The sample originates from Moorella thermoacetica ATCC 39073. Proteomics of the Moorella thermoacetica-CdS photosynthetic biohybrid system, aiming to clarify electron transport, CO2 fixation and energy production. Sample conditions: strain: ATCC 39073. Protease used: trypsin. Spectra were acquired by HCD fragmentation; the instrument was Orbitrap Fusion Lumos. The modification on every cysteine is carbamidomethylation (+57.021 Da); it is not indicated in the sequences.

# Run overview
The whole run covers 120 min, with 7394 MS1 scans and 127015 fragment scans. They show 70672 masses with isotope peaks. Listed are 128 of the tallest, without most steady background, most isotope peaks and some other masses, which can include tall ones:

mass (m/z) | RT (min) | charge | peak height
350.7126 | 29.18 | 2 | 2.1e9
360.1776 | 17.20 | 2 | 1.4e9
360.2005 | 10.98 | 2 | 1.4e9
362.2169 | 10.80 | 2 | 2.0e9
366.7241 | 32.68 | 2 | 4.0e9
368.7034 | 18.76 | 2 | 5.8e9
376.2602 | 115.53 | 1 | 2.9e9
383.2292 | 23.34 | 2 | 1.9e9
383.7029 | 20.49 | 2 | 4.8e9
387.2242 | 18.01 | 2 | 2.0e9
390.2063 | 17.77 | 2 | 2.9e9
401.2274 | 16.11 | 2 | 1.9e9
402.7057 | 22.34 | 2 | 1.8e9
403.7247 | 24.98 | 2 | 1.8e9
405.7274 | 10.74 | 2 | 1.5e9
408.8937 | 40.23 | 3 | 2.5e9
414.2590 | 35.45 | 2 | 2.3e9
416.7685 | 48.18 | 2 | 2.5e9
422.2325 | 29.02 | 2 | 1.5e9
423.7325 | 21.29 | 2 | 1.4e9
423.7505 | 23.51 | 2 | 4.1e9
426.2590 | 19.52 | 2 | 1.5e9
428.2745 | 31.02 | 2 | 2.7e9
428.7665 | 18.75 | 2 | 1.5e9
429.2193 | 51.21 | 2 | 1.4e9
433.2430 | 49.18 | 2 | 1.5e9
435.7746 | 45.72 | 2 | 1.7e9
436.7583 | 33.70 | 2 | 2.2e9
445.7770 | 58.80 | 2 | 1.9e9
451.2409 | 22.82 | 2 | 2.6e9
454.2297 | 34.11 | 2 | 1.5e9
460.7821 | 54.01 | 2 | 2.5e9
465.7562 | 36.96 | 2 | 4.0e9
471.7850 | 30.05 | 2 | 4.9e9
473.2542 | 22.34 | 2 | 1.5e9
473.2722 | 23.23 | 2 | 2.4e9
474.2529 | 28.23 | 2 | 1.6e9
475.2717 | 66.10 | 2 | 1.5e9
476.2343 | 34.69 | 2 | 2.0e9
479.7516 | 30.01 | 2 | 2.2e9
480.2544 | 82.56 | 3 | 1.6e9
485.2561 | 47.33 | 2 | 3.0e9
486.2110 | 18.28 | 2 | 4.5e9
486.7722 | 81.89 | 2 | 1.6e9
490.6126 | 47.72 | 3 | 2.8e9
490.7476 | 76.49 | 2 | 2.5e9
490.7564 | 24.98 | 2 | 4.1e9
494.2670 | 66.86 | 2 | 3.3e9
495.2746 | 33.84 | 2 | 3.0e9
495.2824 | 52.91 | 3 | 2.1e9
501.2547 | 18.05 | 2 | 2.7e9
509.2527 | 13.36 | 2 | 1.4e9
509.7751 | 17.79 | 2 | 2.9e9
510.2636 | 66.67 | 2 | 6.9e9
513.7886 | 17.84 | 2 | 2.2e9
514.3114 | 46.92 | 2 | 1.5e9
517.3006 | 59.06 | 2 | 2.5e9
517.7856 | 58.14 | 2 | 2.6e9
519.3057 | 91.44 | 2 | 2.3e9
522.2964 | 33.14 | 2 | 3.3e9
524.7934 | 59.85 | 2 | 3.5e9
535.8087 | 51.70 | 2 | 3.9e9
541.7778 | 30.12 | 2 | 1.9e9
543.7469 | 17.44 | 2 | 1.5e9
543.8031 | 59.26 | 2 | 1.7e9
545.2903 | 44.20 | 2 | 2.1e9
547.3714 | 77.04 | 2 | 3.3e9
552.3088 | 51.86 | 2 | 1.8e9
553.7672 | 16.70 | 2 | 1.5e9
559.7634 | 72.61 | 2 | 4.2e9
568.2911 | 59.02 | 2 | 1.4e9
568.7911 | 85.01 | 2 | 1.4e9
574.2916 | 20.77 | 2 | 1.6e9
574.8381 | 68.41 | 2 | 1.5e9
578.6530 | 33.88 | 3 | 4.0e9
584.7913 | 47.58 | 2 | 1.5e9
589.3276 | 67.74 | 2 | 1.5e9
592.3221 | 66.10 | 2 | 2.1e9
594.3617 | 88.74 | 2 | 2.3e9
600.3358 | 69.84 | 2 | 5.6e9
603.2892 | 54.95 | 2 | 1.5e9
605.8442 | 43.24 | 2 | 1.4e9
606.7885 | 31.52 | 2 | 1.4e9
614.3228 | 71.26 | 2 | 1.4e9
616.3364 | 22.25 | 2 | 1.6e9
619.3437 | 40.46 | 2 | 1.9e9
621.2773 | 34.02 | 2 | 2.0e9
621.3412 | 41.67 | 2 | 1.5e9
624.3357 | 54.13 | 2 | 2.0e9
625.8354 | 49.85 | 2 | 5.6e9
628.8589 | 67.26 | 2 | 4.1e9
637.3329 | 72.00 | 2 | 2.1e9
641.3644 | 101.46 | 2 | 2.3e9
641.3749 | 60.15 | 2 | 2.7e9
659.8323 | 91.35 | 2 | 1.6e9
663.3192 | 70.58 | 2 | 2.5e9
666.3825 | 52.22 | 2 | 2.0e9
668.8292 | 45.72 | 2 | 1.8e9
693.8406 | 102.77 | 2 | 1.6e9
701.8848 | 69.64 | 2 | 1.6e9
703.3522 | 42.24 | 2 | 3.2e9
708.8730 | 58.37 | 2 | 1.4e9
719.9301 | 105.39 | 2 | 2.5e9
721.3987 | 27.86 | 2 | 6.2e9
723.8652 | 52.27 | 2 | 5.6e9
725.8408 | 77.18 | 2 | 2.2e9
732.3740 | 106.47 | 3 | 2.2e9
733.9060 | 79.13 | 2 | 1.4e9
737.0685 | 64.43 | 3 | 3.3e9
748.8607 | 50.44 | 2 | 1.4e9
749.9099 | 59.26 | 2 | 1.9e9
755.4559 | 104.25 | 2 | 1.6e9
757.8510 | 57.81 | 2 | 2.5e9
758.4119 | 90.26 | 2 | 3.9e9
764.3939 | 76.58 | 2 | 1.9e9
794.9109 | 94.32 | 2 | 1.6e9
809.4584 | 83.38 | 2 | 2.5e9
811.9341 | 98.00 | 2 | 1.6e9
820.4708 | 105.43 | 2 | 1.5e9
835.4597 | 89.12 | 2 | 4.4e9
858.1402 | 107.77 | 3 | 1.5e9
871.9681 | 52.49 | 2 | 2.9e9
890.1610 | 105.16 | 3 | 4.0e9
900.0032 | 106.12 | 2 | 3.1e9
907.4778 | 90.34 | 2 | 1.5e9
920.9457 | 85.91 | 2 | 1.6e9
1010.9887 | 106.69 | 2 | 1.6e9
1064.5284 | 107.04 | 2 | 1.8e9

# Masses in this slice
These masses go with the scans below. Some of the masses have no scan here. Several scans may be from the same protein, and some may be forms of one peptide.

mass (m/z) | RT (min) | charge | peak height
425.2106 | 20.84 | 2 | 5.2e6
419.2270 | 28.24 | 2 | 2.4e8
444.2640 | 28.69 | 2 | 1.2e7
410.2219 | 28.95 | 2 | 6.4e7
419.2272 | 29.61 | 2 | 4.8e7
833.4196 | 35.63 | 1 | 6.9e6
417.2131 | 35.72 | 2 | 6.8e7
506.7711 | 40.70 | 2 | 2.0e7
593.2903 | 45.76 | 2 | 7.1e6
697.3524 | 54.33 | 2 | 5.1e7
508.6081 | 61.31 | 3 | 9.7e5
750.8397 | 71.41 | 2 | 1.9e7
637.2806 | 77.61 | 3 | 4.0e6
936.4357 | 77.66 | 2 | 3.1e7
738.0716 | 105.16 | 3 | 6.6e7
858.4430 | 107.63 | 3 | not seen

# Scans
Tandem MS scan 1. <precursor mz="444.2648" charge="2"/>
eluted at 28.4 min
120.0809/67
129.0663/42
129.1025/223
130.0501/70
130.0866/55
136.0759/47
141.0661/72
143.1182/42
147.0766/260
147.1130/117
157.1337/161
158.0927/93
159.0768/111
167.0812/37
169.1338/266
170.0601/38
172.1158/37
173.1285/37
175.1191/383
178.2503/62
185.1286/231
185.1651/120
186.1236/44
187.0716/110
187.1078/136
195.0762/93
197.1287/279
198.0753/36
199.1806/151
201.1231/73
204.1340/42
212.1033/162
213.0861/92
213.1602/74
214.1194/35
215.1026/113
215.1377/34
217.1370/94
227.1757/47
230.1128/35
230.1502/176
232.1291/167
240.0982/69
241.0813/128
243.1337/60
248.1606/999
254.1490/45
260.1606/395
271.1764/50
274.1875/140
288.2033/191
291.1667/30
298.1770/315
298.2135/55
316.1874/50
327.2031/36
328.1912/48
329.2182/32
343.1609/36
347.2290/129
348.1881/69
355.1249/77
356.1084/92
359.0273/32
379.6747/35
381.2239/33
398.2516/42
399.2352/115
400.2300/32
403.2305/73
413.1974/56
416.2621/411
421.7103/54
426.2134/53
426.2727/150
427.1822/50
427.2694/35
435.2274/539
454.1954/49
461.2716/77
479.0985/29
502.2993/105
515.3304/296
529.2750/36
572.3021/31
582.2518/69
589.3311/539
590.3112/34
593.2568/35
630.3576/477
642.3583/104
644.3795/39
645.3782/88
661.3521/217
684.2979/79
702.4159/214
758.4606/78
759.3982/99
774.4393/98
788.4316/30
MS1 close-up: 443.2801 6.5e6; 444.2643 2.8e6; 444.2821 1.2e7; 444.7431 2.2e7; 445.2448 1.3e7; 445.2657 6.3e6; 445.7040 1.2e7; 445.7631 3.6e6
Ions assigned: 147.1130 = y1, 204.1340 = y2, 291.1667 = y3, 348.1881 = y4, 461.2716 = y5, 590.3112 = y6, 661.3521 = y7, 774.4393 = y8, 227.1757 = b2, 298.2135 = b3, 129.1025 = y1-H2O, 130.0866 = y1-NH3, 186.1236 = y2-H2O, 187.1078 = y2-NH3, 572.3021 = y6-H2O, 199.1806 = a2
Match: ILAEIGSGK
Estimated confidence: 90%
Source protein: BREX system P-loop protein BrxC (Moth_2242, Q2RGB0)

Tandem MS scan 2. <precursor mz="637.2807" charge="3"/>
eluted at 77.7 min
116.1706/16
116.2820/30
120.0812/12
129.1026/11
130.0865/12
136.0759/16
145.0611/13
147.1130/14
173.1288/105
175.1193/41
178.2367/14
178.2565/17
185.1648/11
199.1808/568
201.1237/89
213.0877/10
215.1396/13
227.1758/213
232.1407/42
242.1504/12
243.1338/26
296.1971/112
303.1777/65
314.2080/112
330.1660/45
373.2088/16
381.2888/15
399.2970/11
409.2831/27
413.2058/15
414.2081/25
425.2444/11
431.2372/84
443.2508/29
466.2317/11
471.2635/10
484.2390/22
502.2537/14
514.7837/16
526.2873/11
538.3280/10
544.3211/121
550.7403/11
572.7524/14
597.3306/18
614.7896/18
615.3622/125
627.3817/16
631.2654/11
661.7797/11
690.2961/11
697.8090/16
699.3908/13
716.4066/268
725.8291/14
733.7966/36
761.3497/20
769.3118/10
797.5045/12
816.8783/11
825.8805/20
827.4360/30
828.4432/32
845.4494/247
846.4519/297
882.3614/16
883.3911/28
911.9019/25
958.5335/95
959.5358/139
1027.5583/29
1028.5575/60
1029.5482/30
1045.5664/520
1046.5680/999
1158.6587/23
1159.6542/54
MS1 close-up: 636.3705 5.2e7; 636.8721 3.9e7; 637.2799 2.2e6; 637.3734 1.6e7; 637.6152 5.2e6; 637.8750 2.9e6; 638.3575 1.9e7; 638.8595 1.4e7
Ions assigned: 147.1130 = y1, 373.2088 = y3, 761.3497 = y14++, 825.8805 = y15++, 883.3911 = y16++, 911.9019 = y17++, 145.0611 = b2, 129.1026 = y1-H2O, 130.0865 = y1-NH3, 816.8783 = y15-H2O++
Match: SGDEAALQAIGWNDAPEK with a calcium ion in place of two protons (+37.947 Da) (unlocalised)
Estimated confidence: 40%
Source protein: BREX system P-loop protein BrxC (Moth_2242, Q2RGB0), if the peptide is right

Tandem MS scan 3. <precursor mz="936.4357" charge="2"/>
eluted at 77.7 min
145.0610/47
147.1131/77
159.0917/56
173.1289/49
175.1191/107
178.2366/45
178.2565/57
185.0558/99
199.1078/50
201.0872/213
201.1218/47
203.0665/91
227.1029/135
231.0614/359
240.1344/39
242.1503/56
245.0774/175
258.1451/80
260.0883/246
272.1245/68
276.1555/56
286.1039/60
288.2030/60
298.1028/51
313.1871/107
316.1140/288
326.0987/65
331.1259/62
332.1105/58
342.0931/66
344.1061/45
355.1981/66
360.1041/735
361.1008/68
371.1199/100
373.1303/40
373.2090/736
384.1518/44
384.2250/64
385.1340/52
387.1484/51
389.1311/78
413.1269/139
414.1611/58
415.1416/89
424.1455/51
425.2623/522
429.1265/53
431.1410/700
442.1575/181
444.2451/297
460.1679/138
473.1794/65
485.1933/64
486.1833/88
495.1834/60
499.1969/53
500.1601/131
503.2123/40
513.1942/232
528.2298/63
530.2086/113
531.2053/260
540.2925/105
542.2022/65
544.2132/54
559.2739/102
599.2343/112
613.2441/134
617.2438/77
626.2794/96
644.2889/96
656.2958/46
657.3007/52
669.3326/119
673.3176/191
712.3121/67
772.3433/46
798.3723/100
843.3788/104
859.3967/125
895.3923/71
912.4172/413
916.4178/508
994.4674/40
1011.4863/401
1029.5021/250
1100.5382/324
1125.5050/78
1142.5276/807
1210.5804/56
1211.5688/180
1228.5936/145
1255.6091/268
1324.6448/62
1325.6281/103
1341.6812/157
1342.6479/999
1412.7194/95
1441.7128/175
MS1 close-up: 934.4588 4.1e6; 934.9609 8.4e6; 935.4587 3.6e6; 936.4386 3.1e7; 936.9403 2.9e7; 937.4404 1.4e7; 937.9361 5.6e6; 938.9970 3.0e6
Ions assigned: 147.1131 = y1, 276.1555 = y2, 373.2090 = y3, 444.2451 = y4, 559.2739 = y5, 673.3176 = y6, 859.3967 = y7, 916.4178 = y8, 1029.5021 = y9, 1100.5382 = y10, 1228.5936 = y11, 1341.6812 = y12, 1412.7194 = y13, 145.0610 = b2, 260.0883 = b3, 389.1311 = b4, 460.1679 = b5, 531.2053 = b6, 644.2889 = b7, 772.3433 = b8, 843.3788 = b9, 258.1451 = y2-H2O, 355.1981 = y3-H2O, 656.2958 = y6-NH3, 1011.4863 = y9-H2O, 1210.5804 = y11-H2O, 1211.5688 = y11-NH3, 1324.6448 = y12-NH3, 371.1199 = b4-H2O, 442.1575 = b5-H2O, 513.1942 = b6-H2O, 626.2794 = b7-H2O, 503.2123 = a6, 242.1503 = int AIG, 272.1245 = int EAA, 298.1028 = int DEA-H2O, 313.1871 = int ALQ, 316.1140 = int DEA, 384.2250 = int AALQ, 387.1484 = int DEAA, 473.1794 = int GWND, 159.0917 = Imm-W
Match: SGDEAALQAIGWNDAPEK
Estimated confidence: 90%
Source protein: BREX system P-loop protein BrxC (Moth_2242, Q2RGB0)
Looks chimeric with: DDEAVSIMVNEEDHLR (2+), giving 175.1191 = y1, 231.0614 = b2, 288.2030 = y2, 360.1041 = b3, 425.2623 = y3, 431.1410 = b4, 530.2086 = b5, 540.2925 = y4, 617.2438 = b6, 669.3326 = y5, 798.3723 = y6, 912.4172 = y7, 1142.5276 = y9, 1255.6091 = y10, 1342.6479 = y11, 1441.7128 = y12

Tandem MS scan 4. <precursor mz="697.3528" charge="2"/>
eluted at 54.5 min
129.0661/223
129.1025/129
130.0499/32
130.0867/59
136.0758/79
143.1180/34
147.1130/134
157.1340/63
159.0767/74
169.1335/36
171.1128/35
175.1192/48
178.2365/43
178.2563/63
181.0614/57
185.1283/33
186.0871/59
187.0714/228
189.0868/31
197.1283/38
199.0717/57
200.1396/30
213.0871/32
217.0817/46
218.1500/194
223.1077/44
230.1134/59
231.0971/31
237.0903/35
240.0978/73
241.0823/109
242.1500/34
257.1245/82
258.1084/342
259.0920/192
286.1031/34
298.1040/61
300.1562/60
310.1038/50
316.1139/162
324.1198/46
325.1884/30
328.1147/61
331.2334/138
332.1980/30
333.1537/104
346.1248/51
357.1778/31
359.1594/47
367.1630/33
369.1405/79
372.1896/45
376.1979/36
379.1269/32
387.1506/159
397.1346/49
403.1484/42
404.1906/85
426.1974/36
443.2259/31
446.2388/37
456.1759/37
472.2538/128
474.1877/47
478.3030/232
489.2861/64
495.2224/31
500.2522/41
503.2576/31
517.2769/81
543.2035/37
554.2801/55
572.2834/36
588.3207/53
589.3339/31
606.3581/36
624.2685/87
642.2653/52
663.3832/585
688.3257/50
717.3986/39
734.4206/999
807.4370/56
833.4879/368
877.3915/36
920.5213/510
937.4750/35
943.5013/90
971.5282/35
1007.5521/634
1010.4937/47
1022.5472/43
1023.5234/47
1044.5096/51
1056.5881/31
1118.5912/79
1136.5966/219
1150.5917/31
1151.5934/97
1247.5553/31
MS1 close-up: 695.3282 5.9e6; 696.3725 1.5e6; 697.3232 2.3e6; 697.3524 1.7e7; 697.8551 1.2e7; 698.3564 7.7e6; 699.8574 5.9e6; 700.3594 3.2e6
Ions assigned: 147.1130 = y1, 218.1500 = y2, 331.2334 = y3, 478.3030 = y4, 606.3581 = y5, 663.3832 = y6, 734.4206 = y7, 833.4879 = y8, 920.5213 = y9, 1007.5521 = y10, 1136.5966 = y11, 129.0661 = b2, 258.1084 = b3, 387.1506 = b4, 474.1877 = b5, 129.1025 = y1-H2O, 130.0867 = y1-NH3, 200.1396 = y2-H2O, 589.3339 = y5-NH3, 717.3986 = y7-NH3, 1118.5912 = y11-H2O, 240.0978 = b3-H2O, 369.1405 = b4-H2O, 456.1759 = b5-H2O, 543.2035 = b6-H2O, 230.1134 = a3, 359.1594 = a4, 143.1180 = int VA-CO, 157.1340 = int LA-CO, 159.0767 = int GE-CO, 171.1128 = int VA, 185.1283 = int LA, 186.0871 = int GQ, 187.0714 = int GE, 189.0868 = int ES-CO, 199.0717 = int ES-H2O, 217.0817 = int ES, 231.0971 = int EE-CO, 241.0823 = int EE-H2O, 257.1245 = int AGQ, 259.0920 = int EE, 298.1040 = int GEE-H2O, 316.1139 = int GEE, 328.1147 = int EES-H2O, 332.1980 = int FLA, 333.1537 = int GQF, 346.1248 = int EES, 403.1484 = int GEES, 404.1906 = int AGQF, 446.2388 = int GQFL
Match: AGEESSVAGQFLAK
Estimated confidence: 99%
Source protein: BREX system P-loop protein BrxC (Moth_2242, Q2RGB0)

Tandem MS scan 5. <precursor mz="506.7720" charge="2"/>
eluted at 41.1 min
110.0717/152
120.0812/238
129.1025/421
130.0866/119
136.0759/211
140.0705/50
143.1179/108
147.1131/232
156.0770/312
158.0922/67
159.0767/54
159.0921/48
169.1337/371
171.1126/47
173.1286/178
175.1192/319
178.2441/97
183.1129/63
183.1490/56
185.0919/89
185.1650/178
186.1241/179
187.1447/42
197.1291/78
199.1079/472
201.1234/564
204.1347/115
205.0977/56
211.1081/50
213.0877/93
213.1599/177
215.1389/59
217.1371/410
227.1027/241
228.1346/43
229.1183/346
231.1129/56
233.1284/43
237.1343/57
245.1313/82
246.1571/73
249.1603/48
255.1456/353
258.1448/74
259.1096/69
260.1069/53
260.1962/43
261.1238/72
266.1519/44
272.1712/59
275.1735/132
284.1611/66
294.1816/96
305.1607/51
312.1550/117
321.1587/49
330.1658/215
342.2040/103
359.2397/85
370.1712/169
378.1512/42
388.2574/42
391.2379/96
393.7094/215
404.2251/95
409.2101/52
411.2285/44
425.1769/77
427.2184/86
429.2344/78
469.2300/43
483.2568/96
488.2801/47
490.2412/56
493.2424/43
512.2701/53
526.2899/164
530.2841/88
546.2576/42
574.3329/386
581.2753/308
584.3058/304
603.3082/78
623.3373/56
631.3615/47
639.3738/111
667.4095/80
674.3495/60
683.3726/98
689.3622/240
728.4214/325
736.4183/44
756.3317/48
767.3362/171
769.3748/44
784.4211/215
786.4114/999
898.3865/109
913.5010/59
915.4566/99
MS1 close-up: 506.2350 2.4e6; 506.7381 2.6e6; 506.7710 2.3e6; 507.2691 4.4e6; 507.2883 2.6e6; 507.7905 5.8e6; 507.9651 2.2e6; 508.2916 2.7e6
Ions assigned: 156.0770 = y1, 255.1456 = y2, 370.1712 = y3, 483.2568 = y4, 584.3058 = y5, 683.3726 = y6, 784.4211 = y7, 229.1183 = b2, 330.1658 = b3, 429.2344 = b4, 530.2841 = b5, 237.1343 = y2-H2O, 233.1284 = y4-H2O++, 211.1081 = b2-H2O, 312.1550 = b3-H2O, 411.2285 = b4-H2O, 512.2701 = b5-H2O, 201.1234 = a2, 110.0717 = Imm-H
Match: VETVTIDVH
Estimated confidence: 99%
Source protein: BREX system P-loop protein BrxC (Moth_2242, Q2RGB0)

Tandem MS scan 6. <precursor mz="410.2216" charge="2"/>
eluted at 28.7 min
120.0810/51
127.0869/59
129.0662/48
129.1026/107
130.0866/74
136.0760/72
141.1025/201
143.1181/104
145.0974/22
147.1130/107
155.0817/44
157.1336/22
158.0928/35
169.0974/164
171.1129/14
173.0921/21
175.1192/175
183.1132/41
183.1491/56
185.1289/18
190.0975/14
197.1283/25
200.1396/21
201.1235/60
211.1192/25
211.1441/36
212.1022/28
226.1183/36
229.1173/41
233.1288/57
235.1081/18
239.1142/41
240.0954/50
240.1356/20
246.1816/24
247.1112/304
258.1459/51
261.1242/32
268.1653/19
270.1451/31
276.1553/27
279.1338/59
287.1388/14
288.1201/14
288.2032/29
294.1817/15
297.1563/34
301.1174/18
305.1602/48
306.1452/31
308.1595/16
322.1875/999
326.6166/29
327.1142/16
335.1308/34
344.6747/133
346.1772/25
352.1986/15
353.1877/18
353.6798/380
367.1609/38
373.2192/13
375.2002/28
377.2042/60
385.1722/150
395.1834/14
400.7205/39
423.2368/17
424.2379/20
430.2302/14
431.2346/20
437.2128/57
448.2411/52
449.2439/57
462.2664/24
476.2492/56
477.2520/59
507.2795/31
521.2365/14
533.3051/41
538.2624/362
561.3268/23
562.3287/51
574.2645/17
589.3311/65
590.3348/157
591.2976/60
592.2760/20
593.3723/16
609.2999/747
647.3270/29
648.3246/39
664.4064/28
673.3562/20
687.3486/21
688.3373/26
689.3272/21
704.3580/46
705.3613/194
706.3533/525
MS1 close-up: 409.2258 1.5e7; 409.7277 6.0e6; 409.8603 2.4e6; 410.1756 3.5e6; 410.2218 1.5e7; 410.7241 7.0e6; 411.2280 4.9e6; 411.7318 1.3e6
Ions assigned: 175.1192 = y1, 322.1875 = y2, 437.2128 = y3, 538.2624 = y4, 609.2999 = y5, 706.3533 = y6, 353.6798 = y6++, 211.1441 = b2, 158.0928 = y1-NH3, 305.1602 = y2-NH3, 521.2365 = y4-NH3, 261.1242 = y4-NH3++, 592.2760 = y5-NH3, 688.3373 = y6-H2O, 689.3272 = y6-NH3, 344.6747 = y6-H2O++, 183.1491 = a2, 141.1025 = int PA-CO, 145.0974 = int AT-CO, 155.0817 = int AT-H2O, 169.0974 = int PA, 173.0921 = int AT, 270.1451 = int PAT, 288.1201 = int ATD, 385.1722 = int PATD, 120.0810 = Imm-F
Match: IPATDFR
Estimated confidence: 99%
Source protein: BREX system P-loop protein BrxC (Moth_2242, Q2RGB0)

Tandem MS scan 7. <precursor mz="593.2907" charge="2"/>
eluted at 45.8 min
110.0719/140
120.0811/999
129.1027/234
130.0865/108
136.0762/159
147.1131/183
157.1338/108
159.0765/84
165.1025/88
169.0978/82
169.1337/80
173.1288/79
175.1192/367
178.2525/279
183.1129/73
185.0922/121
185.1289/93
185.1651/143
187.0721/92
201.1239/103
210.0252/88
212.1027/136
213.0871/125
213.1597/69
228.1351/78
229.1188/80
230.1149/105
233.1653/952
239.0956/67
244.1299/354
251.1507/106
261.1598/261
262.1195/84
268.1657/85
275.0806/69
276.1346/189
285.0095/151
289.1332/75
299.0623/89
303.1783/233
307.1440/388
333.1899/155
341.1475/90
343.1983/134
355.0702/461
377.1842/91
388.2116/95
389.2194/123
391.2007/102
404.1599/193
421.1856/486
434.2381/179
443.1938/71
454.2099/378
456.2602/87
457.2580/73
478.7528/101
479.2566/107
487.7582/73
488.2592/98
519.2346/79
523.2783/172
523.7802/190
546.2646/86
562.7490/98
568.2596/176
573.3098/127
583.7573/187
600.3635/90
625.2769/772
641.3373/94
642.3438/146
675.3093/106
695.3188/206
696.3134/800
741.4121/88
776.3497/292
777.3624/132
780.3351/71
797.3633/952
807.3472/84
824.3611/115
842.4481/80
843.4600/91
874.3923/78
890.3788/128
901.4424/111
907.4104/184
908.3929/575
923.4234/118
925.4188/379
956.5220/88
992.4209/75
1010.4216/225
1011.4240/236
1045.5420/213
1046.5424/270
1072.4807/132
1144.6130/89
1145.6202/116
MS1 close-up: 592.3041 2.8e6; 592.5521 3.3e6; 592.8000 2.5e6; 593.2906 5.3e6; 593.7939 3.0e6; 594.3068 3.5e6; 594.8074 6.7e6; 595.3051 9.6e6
Ions assigned: 147.1131 = y1, 307.1440 = y2, 421.1856 = y3, 568.2596 = y4, 625.2769 = y5, 696.3134 = y6, 797.3633 = y7, 925.4188 = y8, 1072.4807 = y9, 261.1598 = b2, 389.2194 = b3, 129.1027 = y1-H2O, 130.0865 = y1-NH3, 289.1332 = y2-H2O, 404.1599 = y3-NH3, 780.3351 = y7-NH3, 907.4104 = y8-H2O, 908.3929 = y8-NH3, 454.2099 = y8-H2O++, 233.1653 = a2, 212.1027 = int QT-H2O, 230.1149 = int QT, 262.1195 = int FN, 275.0806 = int NC, 276.1346 = int FQ, 377.1842 = int FQT, 120.0811 = Imm-F
Match: LFQTAGFNCK
Estimated confidence: 99%
Source protein: BREX system P-loop protein BrxC (Moth_2242, Q2RGB0)

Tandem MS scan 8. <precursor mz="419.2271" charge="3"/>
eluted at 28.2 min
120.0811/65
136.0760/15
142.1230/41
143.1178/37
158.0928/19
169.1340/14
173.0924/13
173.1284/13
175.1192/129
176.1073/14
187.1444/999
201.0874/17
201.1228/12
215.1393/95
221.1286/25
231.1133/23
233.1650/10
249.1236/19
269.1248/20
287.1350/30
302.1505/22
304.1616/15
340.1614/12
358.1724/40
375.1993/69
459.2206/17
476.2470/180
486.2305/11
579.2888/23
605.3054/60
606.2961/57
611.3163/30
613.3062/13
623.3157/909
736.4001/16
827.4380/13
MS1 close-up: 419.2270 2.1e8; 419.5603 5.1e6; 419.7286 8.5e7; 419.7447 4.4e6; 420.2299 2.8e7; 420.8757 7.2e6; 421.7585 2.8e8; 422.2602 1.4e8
Ions assigned: 175.1192 = y1, 613.3062 = y5, 827.4380 = y7, 158.0928 = y1-NH3, 201.1228 = a2
Match: VETVTIDVHSR
Estimated confidence: 90%
Source protein: BREX system P-loop protein BrxC (Moth_2242, Q2RGB0)

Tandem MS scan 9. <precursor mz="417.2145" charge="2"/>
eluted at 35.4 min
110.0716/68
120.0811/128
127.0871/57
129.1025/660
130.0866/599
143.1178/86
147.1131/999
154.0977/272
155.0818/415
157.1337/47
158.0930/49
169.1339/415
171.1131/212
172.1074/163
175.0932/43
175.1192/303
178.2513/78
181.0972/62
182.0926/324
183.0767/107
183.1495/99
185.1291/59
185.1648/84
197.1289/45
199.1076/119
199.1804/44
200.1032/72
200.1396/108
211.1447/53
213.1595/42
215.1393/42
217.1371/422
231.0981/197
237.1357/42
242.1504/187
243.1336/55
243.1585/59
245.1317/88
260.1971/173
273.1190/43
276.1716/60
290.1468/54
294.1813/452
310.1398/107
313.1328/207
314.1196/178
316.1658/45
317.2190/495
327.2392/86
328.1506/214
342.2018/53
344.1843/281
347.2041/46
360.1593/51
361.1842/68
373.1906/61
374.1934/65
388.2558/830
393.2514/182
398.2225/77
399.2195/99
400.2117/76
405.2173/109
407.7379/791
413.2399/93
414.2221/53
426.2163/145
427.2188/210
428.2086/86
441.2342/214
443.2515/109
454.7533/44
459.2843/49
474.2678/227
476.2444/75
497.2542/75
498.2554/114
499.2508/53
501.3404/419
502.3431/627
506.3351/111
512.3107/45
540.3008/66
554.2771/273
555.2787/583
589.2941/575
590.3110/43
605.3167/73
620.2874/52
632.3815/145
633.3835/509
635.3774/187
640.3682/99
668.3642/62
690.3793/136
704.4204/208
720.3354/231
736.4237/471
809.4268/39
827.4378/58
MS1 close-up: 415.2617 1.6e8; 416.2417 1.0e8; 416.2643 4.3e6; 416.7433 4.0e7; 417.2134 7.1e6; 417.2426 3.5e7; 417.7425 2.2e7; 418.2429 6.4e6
Ions assigned: 175.1192 = y1, 290.1468 = y2, 361.1842 = y3, 474.2678 = y4, 589.2941 = y5, 720.3354 = y6, 245.1317 = b2, 360.1593 = b3, 158.0930 = y1-NH3, 273.1190 = y2-NH3, 217.1371 = a2
Match: LMDLADR
Estimated confidence: 90%
Source protein: BREX system P-loop protein BrxC (Moth_2242, Q2RGB0)
Looks chimeric with: QAMLAGLK (2+), giving 147.1131 = y1, 200.1032 = b2, 260.1971 = y2, 317.2190 = y3, 388.2558 = y4, 501.3404 = y5, 632.3815 = y6

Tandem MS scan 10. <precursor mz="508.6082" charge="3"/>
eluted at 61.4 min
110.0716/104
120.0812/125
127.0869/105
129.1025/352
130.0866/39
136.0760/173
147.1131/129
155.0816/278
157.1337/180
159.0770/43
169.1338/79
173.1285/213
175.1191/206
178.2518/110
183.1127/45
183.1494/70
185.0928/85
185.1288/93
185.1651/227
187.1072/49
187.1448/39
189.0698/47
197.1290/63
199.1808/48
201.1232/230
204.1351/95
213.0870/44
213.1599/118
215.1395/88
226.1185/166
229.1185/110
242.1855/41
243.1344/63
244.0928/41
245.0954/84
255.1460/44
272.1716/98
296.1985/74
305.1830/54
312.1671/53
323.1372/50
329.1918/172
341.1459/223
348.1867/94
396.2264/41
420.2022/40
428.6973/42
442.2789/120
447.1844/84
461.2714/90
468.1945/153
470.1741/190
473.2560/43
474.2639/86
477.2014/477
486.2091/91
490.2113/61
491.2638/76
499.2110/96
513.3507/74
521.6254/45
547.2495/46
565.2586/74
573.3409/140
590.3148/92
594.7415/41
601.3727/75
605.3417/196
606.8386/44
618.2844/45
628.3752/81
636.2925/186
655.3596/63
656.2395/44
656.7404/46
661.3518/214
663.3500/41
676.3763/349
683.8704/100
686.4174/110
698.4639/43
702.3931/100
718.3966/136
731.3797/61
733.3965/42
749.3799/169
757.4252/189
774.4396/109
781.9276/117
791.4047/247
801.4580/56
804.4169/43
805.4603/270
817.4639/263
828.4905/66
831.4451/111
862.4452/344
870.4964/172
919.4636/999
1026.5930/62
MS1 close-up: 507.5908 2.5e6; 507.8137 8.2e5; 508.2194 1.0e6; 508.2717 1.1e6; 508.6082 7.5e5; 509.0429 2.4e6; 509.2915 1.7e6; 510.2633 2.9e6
Ions assigned: 147.1131 = y1, 204.1351 = y2, 348.1867 = y4, 461.2714 = y5, 590.3148 = y6, 661.3518 = y7, 774.4396 = y8, 565.2586 = b5, 636.2925 = b6, 749.3799 = b7, 862.4452 = b8, 129.1025 = y1-H2O, 130.0866 = y1-NH3, 187.1072 = y2-NH3, 870.4964 = y9-NH3, 547.2495 = b5-H2O, 618.2844 = b6-H2O, 731.3797 = b7-H2O, 110.0716 = Imm-H
Match: HPVCAAILAEIGSGK picked at isotope +1
Estimated confidence: 99%
Source protein: BREX system P-loop protein BrxC (Moth_2242, Q2RGB0)

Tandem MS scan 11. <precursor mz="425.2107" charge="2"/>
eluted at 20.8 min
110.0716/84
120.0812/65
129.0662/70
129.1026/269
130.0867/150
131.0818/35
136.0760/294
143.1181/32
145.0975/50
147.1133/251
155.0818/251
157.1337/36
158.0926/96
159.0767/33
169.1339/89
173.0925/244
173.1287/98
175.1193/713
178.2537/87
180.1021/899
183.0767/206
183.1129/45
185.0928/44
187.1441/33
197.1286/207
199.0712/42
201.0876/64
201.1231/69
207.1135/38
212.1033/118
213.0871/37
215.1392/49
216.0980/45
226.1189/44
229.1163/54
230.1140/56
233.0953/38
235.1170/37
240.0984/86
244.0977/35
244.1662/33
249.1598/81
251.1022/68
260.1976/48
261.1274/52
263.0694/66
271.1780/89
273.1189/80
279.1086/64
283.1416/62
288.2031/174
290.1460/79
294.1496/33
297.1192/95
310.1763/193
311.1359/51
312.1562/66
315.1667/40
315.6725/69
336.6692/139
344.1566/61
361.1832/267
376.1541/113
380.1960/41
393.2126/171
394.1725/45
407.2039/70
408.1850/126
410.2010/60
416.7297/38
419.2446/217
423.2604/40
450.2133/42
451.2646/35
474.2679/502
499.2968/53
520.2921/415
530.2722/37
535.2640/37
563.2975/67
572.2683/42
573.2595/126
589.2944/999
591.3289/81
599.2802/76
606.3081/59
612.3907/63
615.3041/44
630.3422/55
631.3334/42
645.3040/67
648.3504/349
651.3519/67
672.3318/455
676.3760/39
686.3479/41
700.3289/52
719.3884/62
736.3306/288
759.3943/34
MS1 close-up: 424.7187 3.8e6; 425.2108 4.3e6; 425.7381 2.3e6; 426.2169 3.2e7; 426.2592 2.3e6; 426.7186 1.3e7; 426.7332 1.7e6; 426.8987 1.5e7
Compared with scan 9, this peptide measures about 15.99 Da heavier. Recurring here: that scan's y1, y2, y3, y4 and y5. Moved by the same mass: scan 9's b2 to 261.1274, b3 to 376.1541, y6 to 736.3306.
Ions assigned: 175.1193 = y1, 290.1460 = y2, 361.1832 = y3, 474.2679 = y4, 589.2944 = y5, 736.3306 = y6, 261.1274 = b2, 376.1541 = b3, 158.0926 = y1-NH3, 273.1189 = y2-NH3, 344.1566 = y3-NH3, 572.2683 = y5-NH3, 672.3318 = y6-CH4SO, 197.1286 = b2-CH4SO, 312.1562 = b3-CH4SO, 393.2126 = prec-CH4SO++
Match: LM(+15.99)DLADR
Estimated confidence: 99%
Source protein: BREX system P-loop protein BrxC (Moth_2242, Q2RGB0)
Looks chimeric with: EAGATMLR (2+), giving 201.0876 = b2, 288.2031 = y2, 419.2446 = y3, 520.2921 = y4, 591.3289 = y5, 648.3504 = y6, 719.3884 = y7

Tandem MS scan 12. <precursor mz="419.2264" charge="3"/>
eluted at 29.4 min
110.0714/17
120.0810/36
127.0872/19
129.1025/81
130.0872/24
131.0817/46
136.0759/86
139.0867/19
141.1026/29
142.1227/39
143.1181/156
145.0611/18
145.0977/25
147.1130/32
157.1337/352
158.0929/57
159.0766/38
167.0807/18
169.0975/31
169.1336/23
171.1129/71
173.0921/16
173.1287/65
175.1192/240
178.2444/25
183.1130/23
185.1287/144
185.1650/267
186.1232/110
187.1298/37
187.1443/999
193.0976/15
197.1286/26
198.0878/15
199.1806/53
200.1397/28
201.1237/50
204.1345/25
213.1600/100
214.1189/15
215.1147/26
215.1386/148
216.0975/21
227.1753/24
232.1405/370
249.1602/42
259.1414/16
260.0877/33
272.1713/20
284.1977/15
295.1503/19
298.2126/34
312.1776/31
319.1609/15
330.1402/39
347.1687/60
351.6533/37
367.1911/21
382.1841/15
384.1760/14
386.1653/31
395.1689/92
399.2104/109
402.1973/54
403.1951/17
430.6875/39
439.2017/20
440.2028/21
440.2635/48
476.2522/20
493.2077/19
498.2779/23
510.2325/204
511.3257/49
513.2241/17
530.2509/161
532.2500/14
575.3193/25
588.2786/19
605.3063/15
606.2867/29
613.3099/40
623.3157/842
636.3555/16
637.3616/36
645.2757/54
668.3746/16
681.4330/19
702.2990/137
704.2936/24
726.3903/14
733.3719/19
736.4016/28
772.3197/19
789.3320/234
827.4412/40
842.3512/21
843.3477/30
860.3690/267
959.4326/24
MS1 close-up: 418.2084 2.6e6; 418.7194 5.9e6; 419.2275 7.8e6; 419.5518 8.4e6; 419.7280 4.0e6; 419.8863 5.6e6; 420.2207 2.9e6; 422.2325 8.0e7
Same precursor as scan 8. Recurring here: scan 8's y1, y5 and y7.
Ions assigned: 175.1192 = y1, 399.2104 = y3, 498.2779 = y4, 613.3099 = y5, 726.3903 = y6, 827.4412 = y7, 158.0929 = y1-NH3, 382.1841 = y3-NH3, 201.1237 = a2, 110.0714 = Imm-H
Match: VETVTIDVHSR
Estimated confidence: 80%
Source protein: BREX system P-loop protein BrxC (Moth_2242, Q2RGB0), if the peptide is right
Looks chimeric with: ALLVASGDMSHR (3+), giving 185.1287 = b2, 298.2126 = b3, 312.1776 = y2, 530.2509 = y4, 645.2757 = y5, 702.2990 = y6, 789.3320 = y7, 860.3690 = y8, 959.4326 = y9

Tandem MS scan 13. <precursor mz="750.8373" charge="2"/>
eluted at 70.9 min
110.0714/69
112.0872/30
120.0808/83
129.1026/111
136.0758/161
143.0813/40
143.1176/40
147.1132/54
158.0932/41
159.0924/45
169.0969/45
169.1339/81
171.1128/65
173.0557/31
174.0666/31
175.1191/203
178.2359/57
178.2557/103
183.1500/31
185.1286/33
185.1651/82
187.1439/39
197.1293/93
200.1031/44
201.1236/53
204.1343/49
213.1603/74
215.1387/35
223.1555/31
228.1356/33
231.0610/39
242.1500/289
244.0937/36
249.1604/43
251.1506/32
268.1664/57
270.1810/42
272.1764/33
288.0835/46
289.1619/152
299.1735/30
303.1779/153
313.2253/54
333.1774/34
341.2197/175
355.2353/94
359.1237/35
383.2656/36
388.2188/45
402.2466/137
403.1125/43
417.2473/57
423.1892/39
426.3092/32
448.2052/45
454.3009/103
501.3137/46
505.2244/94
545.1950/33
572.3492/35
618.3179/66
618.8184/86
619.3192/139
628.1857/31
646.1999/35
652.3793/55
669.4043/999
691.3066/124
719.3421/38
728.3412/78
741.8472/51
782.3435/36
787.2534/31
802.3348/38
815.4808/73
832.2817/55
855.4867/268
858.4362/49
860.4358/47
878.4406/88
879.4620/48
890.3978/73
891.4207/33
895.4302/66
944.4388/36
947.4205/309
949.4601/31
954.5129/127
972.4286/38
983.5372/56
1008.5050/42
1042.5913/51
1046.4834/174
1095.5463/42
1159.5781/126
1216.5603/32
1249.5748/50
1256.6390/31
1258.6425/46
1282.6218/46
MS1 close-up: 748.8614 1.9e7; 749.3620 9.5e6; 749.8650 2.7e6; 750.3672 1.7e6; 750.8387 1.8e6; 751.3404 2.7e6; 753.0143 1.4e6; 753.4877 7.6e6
Ions assigned: 175.1191 = y1, 289.1619 = y2, 402.2466 = y3, 501.3137 = y4, 572.3492 = y5, 669.4043 = y6, 855.4867 = y7, 983.5372 = y8, 173.0557 = b2, 288.0835 = b3, 403.1125 = b4, 646.1999 = b6, 832.2817 = b7, 158.0932 = y1-NH3, 652.3793 = y6-NH3, 628.1857 = b6-H2O, 268.1664 = int PAV, 112.0872 = Imm-R-NH3, 159.0924 = Imm-W
Match: DGDDDQWPAVINR
Estimated confidence: 99%
Source protein: BREX system P-loop protein BrxC (Moth_2242, Q2RGB0)

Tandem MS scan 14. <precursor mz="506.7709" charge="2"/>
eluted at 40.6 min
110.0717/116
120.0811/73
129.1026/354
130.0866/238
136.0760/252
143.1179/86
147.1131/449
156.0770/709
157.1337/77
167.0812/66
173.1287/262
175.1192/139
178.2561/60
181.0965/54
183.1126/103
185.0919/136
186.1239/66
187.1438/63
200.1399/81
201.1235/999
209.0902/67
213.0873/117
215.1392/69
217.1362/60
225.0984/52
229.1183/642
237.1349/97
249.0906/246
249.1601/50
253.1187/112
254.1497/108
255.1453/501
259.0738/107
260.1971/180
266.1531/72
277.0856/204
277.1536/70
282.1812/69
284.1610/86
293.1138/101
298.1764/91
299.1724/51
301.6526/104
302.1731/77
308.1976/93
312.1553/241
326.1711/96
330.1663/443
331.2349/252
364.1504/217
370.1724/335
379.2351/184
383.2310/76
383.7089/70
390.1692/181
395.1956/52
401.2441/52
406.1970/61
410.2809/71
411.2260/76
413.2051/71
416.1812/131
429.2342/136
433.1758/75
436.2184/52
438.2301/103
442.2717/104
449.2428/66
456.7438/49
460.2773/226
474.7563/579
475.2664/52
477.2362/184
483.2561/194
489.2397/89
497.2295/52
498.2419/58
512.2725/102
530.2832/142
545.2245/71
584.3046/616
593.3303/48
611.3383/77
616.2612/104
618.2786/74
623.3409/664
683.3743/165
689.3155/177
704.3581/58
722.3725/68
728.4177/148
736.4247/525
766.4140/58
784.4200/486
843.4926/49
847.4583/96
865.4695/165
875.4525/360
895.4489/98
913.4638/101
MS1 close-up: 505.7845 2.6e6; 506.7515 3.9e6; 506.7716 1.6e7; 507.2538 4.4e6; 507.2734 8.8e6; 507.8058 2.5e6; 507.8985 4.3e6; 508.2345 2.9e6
Same precursor as scan 5 and at about the same time. Shared peaks include that scan's b5, y1, y2, y3, y4, y5, y6 and y7.
Ions assigned: 156.0770 = y1, 255.1453 = y2, 370.1724 = y3, 483.2561 = y4, 584.3046 = y5, 683.3743 = y6, 784.4200 = y7, 913.4638 = y8, 229.1183 = b2, 330.1663 = b3, 429.2342 = b4, 530.2832 = b5, 237.1349 = y2-H2O, 766.4140 = y7-H2O, 383.7089 = y7-H2O++, 895.4489 = y8-H2O, 312.1553 = b3-H2O, 411.2260 = b4-H2O, 512.2725 = b5-H2O, 201.1235 = a2, 302.1731 = a3, 110.0717 = Imm-H
Match: VETVTIDVH
Estimated confidence: 99%
Source protein: BREX system P-loop protein BrxC (Moth_2242, Q2RGB0)

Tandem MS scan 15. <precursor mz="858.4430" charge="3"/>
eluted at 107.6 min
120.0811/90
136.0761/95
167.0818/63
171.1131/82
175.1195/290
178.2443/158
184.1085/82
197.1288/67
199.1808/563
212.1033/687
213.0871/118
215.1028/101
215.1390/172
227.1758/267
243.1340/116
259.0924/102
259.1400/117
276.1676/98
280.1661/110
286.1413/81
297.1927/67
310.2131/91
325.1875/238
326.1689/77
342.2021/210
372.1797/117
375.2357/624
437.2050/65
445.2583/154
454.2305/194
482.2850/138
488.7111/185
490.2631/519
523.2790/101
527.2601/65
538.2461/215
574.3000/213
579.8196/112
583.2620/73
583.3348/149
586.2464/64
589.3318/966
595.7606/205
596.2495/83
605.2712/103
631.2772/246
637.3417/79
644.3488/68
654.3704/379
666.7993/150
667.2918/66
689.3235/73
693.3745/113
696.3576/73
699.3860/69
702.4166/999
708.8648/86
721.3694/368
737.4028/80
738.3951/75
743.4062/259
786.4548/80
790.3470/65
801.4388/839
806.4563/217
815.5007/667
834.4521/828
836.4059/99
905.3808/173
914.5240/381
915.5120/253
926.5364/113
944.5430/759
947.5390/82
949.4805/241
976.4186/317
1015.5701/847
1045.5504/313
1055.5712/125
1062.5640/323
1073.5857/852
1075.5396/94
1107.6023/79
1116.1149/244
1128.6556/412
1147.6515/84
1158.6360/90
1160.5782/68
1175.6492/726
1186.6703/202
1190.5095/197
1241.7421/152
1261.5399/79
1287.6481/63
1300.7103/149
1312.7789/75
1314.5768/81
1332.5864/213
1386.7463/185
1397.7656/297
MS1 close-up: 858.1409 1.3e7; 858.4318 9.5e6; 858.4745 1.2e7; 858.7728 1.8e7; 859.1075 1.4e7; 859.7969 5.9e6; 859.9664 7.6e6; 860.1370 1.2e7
Ions assigned: 175.1195 = y1, 482.2850 = y4, 583.3348 = y5, 654.3704 = y6, 801.4388 = y7, 914.5240 = y8, 1015.5701 = y9, 1128.6556 = y10, 1241.7421 = y11, 1312.7789 = y12, 605.2712 = b5, 790.3470 = b7, 905.3808 = b8, 976.4186 = b9, 1190.5095 = b11, 1332.5864 = b13, 637.3417 = y6-NH3, 1314.5768 = b13-H2O, 171.1131 = a2, 286.1413 = int DAV, 120.0811 = Imm-F, 136.0761 = Imm-Y
Match: TPYGWGQDAVDAALITLFATGHLR
Estimated confidence: 95%
Source protein: BREX system P-loop protein BrxC (Moth_2242, Q2RGB0)
Looks chimeric with: LLDPPLHEFLPNIEELLVDVTR (3+), giving 227.1758 = b2, 276.1676 = y2, 342.2021 = b3, 375.2357 = y3, 490.2631 = y4, 589.3318 = y5, 702.4166 = y6, 786.4548 = b7, 815.5007 = y7, 944.5430 = y8, 1062.5640 = b9, 1073.5857 = y9, 1175.6492 = b10, 1186.6703 = y10, 1300.7103 = y11, 1386.7463 = b12, 1397.7656 = y12

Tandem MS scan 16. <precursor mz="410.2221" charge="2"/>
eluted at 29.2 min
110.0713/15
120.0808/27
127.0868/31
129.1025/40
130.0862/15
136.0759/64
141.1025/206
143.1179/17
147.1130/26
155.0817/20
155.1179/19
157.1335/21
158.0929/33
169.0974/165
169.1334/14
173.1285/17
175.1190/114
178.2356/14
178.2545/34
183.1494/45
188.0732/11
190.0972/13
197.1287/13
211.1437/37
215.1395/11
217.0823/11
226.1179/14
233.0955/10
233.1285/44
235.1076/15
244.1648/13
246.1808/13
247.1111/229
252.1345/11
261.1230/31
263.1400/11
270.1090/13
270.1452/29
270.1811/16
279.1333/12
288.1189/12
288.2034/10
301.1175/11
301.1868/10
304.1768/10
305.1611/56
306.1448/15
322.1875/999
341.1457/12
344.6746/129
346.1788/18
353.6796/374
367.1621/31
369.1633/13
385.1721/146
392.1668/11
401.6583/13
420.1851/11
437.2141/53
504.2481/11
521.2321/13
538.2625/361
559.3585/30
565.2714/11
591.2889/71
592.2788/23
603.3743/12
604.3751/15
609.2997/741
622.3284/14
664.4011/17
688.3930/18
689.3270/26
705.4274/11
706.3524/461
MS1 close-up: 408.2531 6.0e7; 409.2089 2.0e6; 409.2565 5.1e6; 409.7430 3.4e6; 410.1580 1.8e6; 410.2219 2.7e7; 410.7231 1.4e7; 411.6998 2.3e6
Same precursor as scan 6 and at about the same time. Shared peaks include that scan's b2, y1, y2, y3, y4, y5, y6 and y6++.
Ions assigned: 175.1190 = y1, 322.1875 = y2, 437.2141 = y3, 538.2625 = y4, 609.2997 = y5, 706.3524 = y6, 353.6796 = y6++, 211.1437 = b2, 158.0929 = y1-NH3, 304.1768 = y2-H2O, 305.1611 = y2-NH3, 420.1851 = y3-NH3, 521.2321 = y4-NH3, 261.1230 = y4-NH3++, 591.2889 = y5-H2O, 592.2788 = y5-NH3, 689.3270 = y6-NH3, 344.6746 = y6-H2O++, 183.1494 = a2, 141.1025 = int PA-CO, 169.0974 = int PA, 217.0823 = int TD, 252.1345 = int PAT-H2O, 270.1090 = int ATD-H2O, 270.1452 = int PAT, 288.1189 = int ATD, 385.1721 = int PATD, 120.0808 = Imm-F
Match: IPATDFR
Estimated confidence: 99%
Source protein: BREX system P-loop protein BrxC (Moth_2242, Q2RGB0)

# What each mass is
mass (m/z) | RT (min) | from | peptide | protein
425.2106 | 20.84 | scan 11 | LM(+15.99)DLADR | BREX system P-loop protein BrxC (Q2RGB0)
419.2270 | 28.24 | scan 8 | VETVTIDVHSR | BREX system P-loop protein BrxC (Q2RGB0)
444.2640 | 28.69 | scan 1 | ILAEIGSGK | BREX system P-loop protein BrxC (Q2RGB0)
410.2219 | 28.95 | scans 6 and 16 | IPATDFR | BREX system P-loop protein BrxC (Q2RGB0)
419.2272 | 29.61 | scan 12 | VETVTIDVHSR (uncertain) | BREX system P-loop protein BrxC (Q2RGB0), if the peptide is right
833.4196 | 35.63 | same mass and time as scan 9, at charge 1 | LMDLADR | BREX system P-loop protein BrxC (Q2RGB0)
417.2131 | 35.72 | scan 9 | LMDLADR | BREX system P-loop protein BrxC (Q2RGB0)
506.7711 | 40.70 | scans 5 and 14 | VETVTIDVH | BREX system P-loop protein BrxC (Q2RGB0)
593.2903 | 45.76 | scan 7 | LFQTAGFNCK | BREX system P-loop protein BrxC (Q2RGB0)
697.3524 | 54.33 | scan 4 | AGEESSVAGQFLAK | BREX system P-loop protein BrxC (Q2RGB0)
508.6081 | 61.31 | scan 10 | HPVCAAILAEIGSGK picked at isotope +1 | BREX system P-loop protein BrxC (Q2RGB0)
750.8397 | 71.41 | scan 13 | DGDDDQWPAVINR | BREX system P-loop protein BrxC (Q2RGB0)
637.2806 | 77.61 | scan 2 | SGDEAALQAIGWNDAPEK and a calcium ion in place of two protons (+37.947 Da), position not fixed by the fragments (only a guess) | BREX system P-loop protein BrxC (Q2RGB0), if the peptide is right
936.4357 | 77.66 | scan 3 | SGDEAALQAIGWNDAPEK | BREX system P-loop protein BrxC (Q2RGB0)
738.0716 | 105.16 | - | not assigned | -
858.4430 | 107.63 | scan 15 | TPYGWGQDAVDAALITLFATGHLR | BREX system P-loop protein BrxC (Q2RGB0)

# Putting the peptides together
- Scans 1, 3, 4, 5, 6, 7, 8, 9, 10, 11, 13, 14, 15 and 16: 11 peptides of BREX system P-loop protein BrxC (Moth_2242, Q2RGB0). These scans cover residues 750-762, 765-797, 809-832, 850-867 and 873-903 of its 1148 residues. Scans 2 and 12 may belong here too.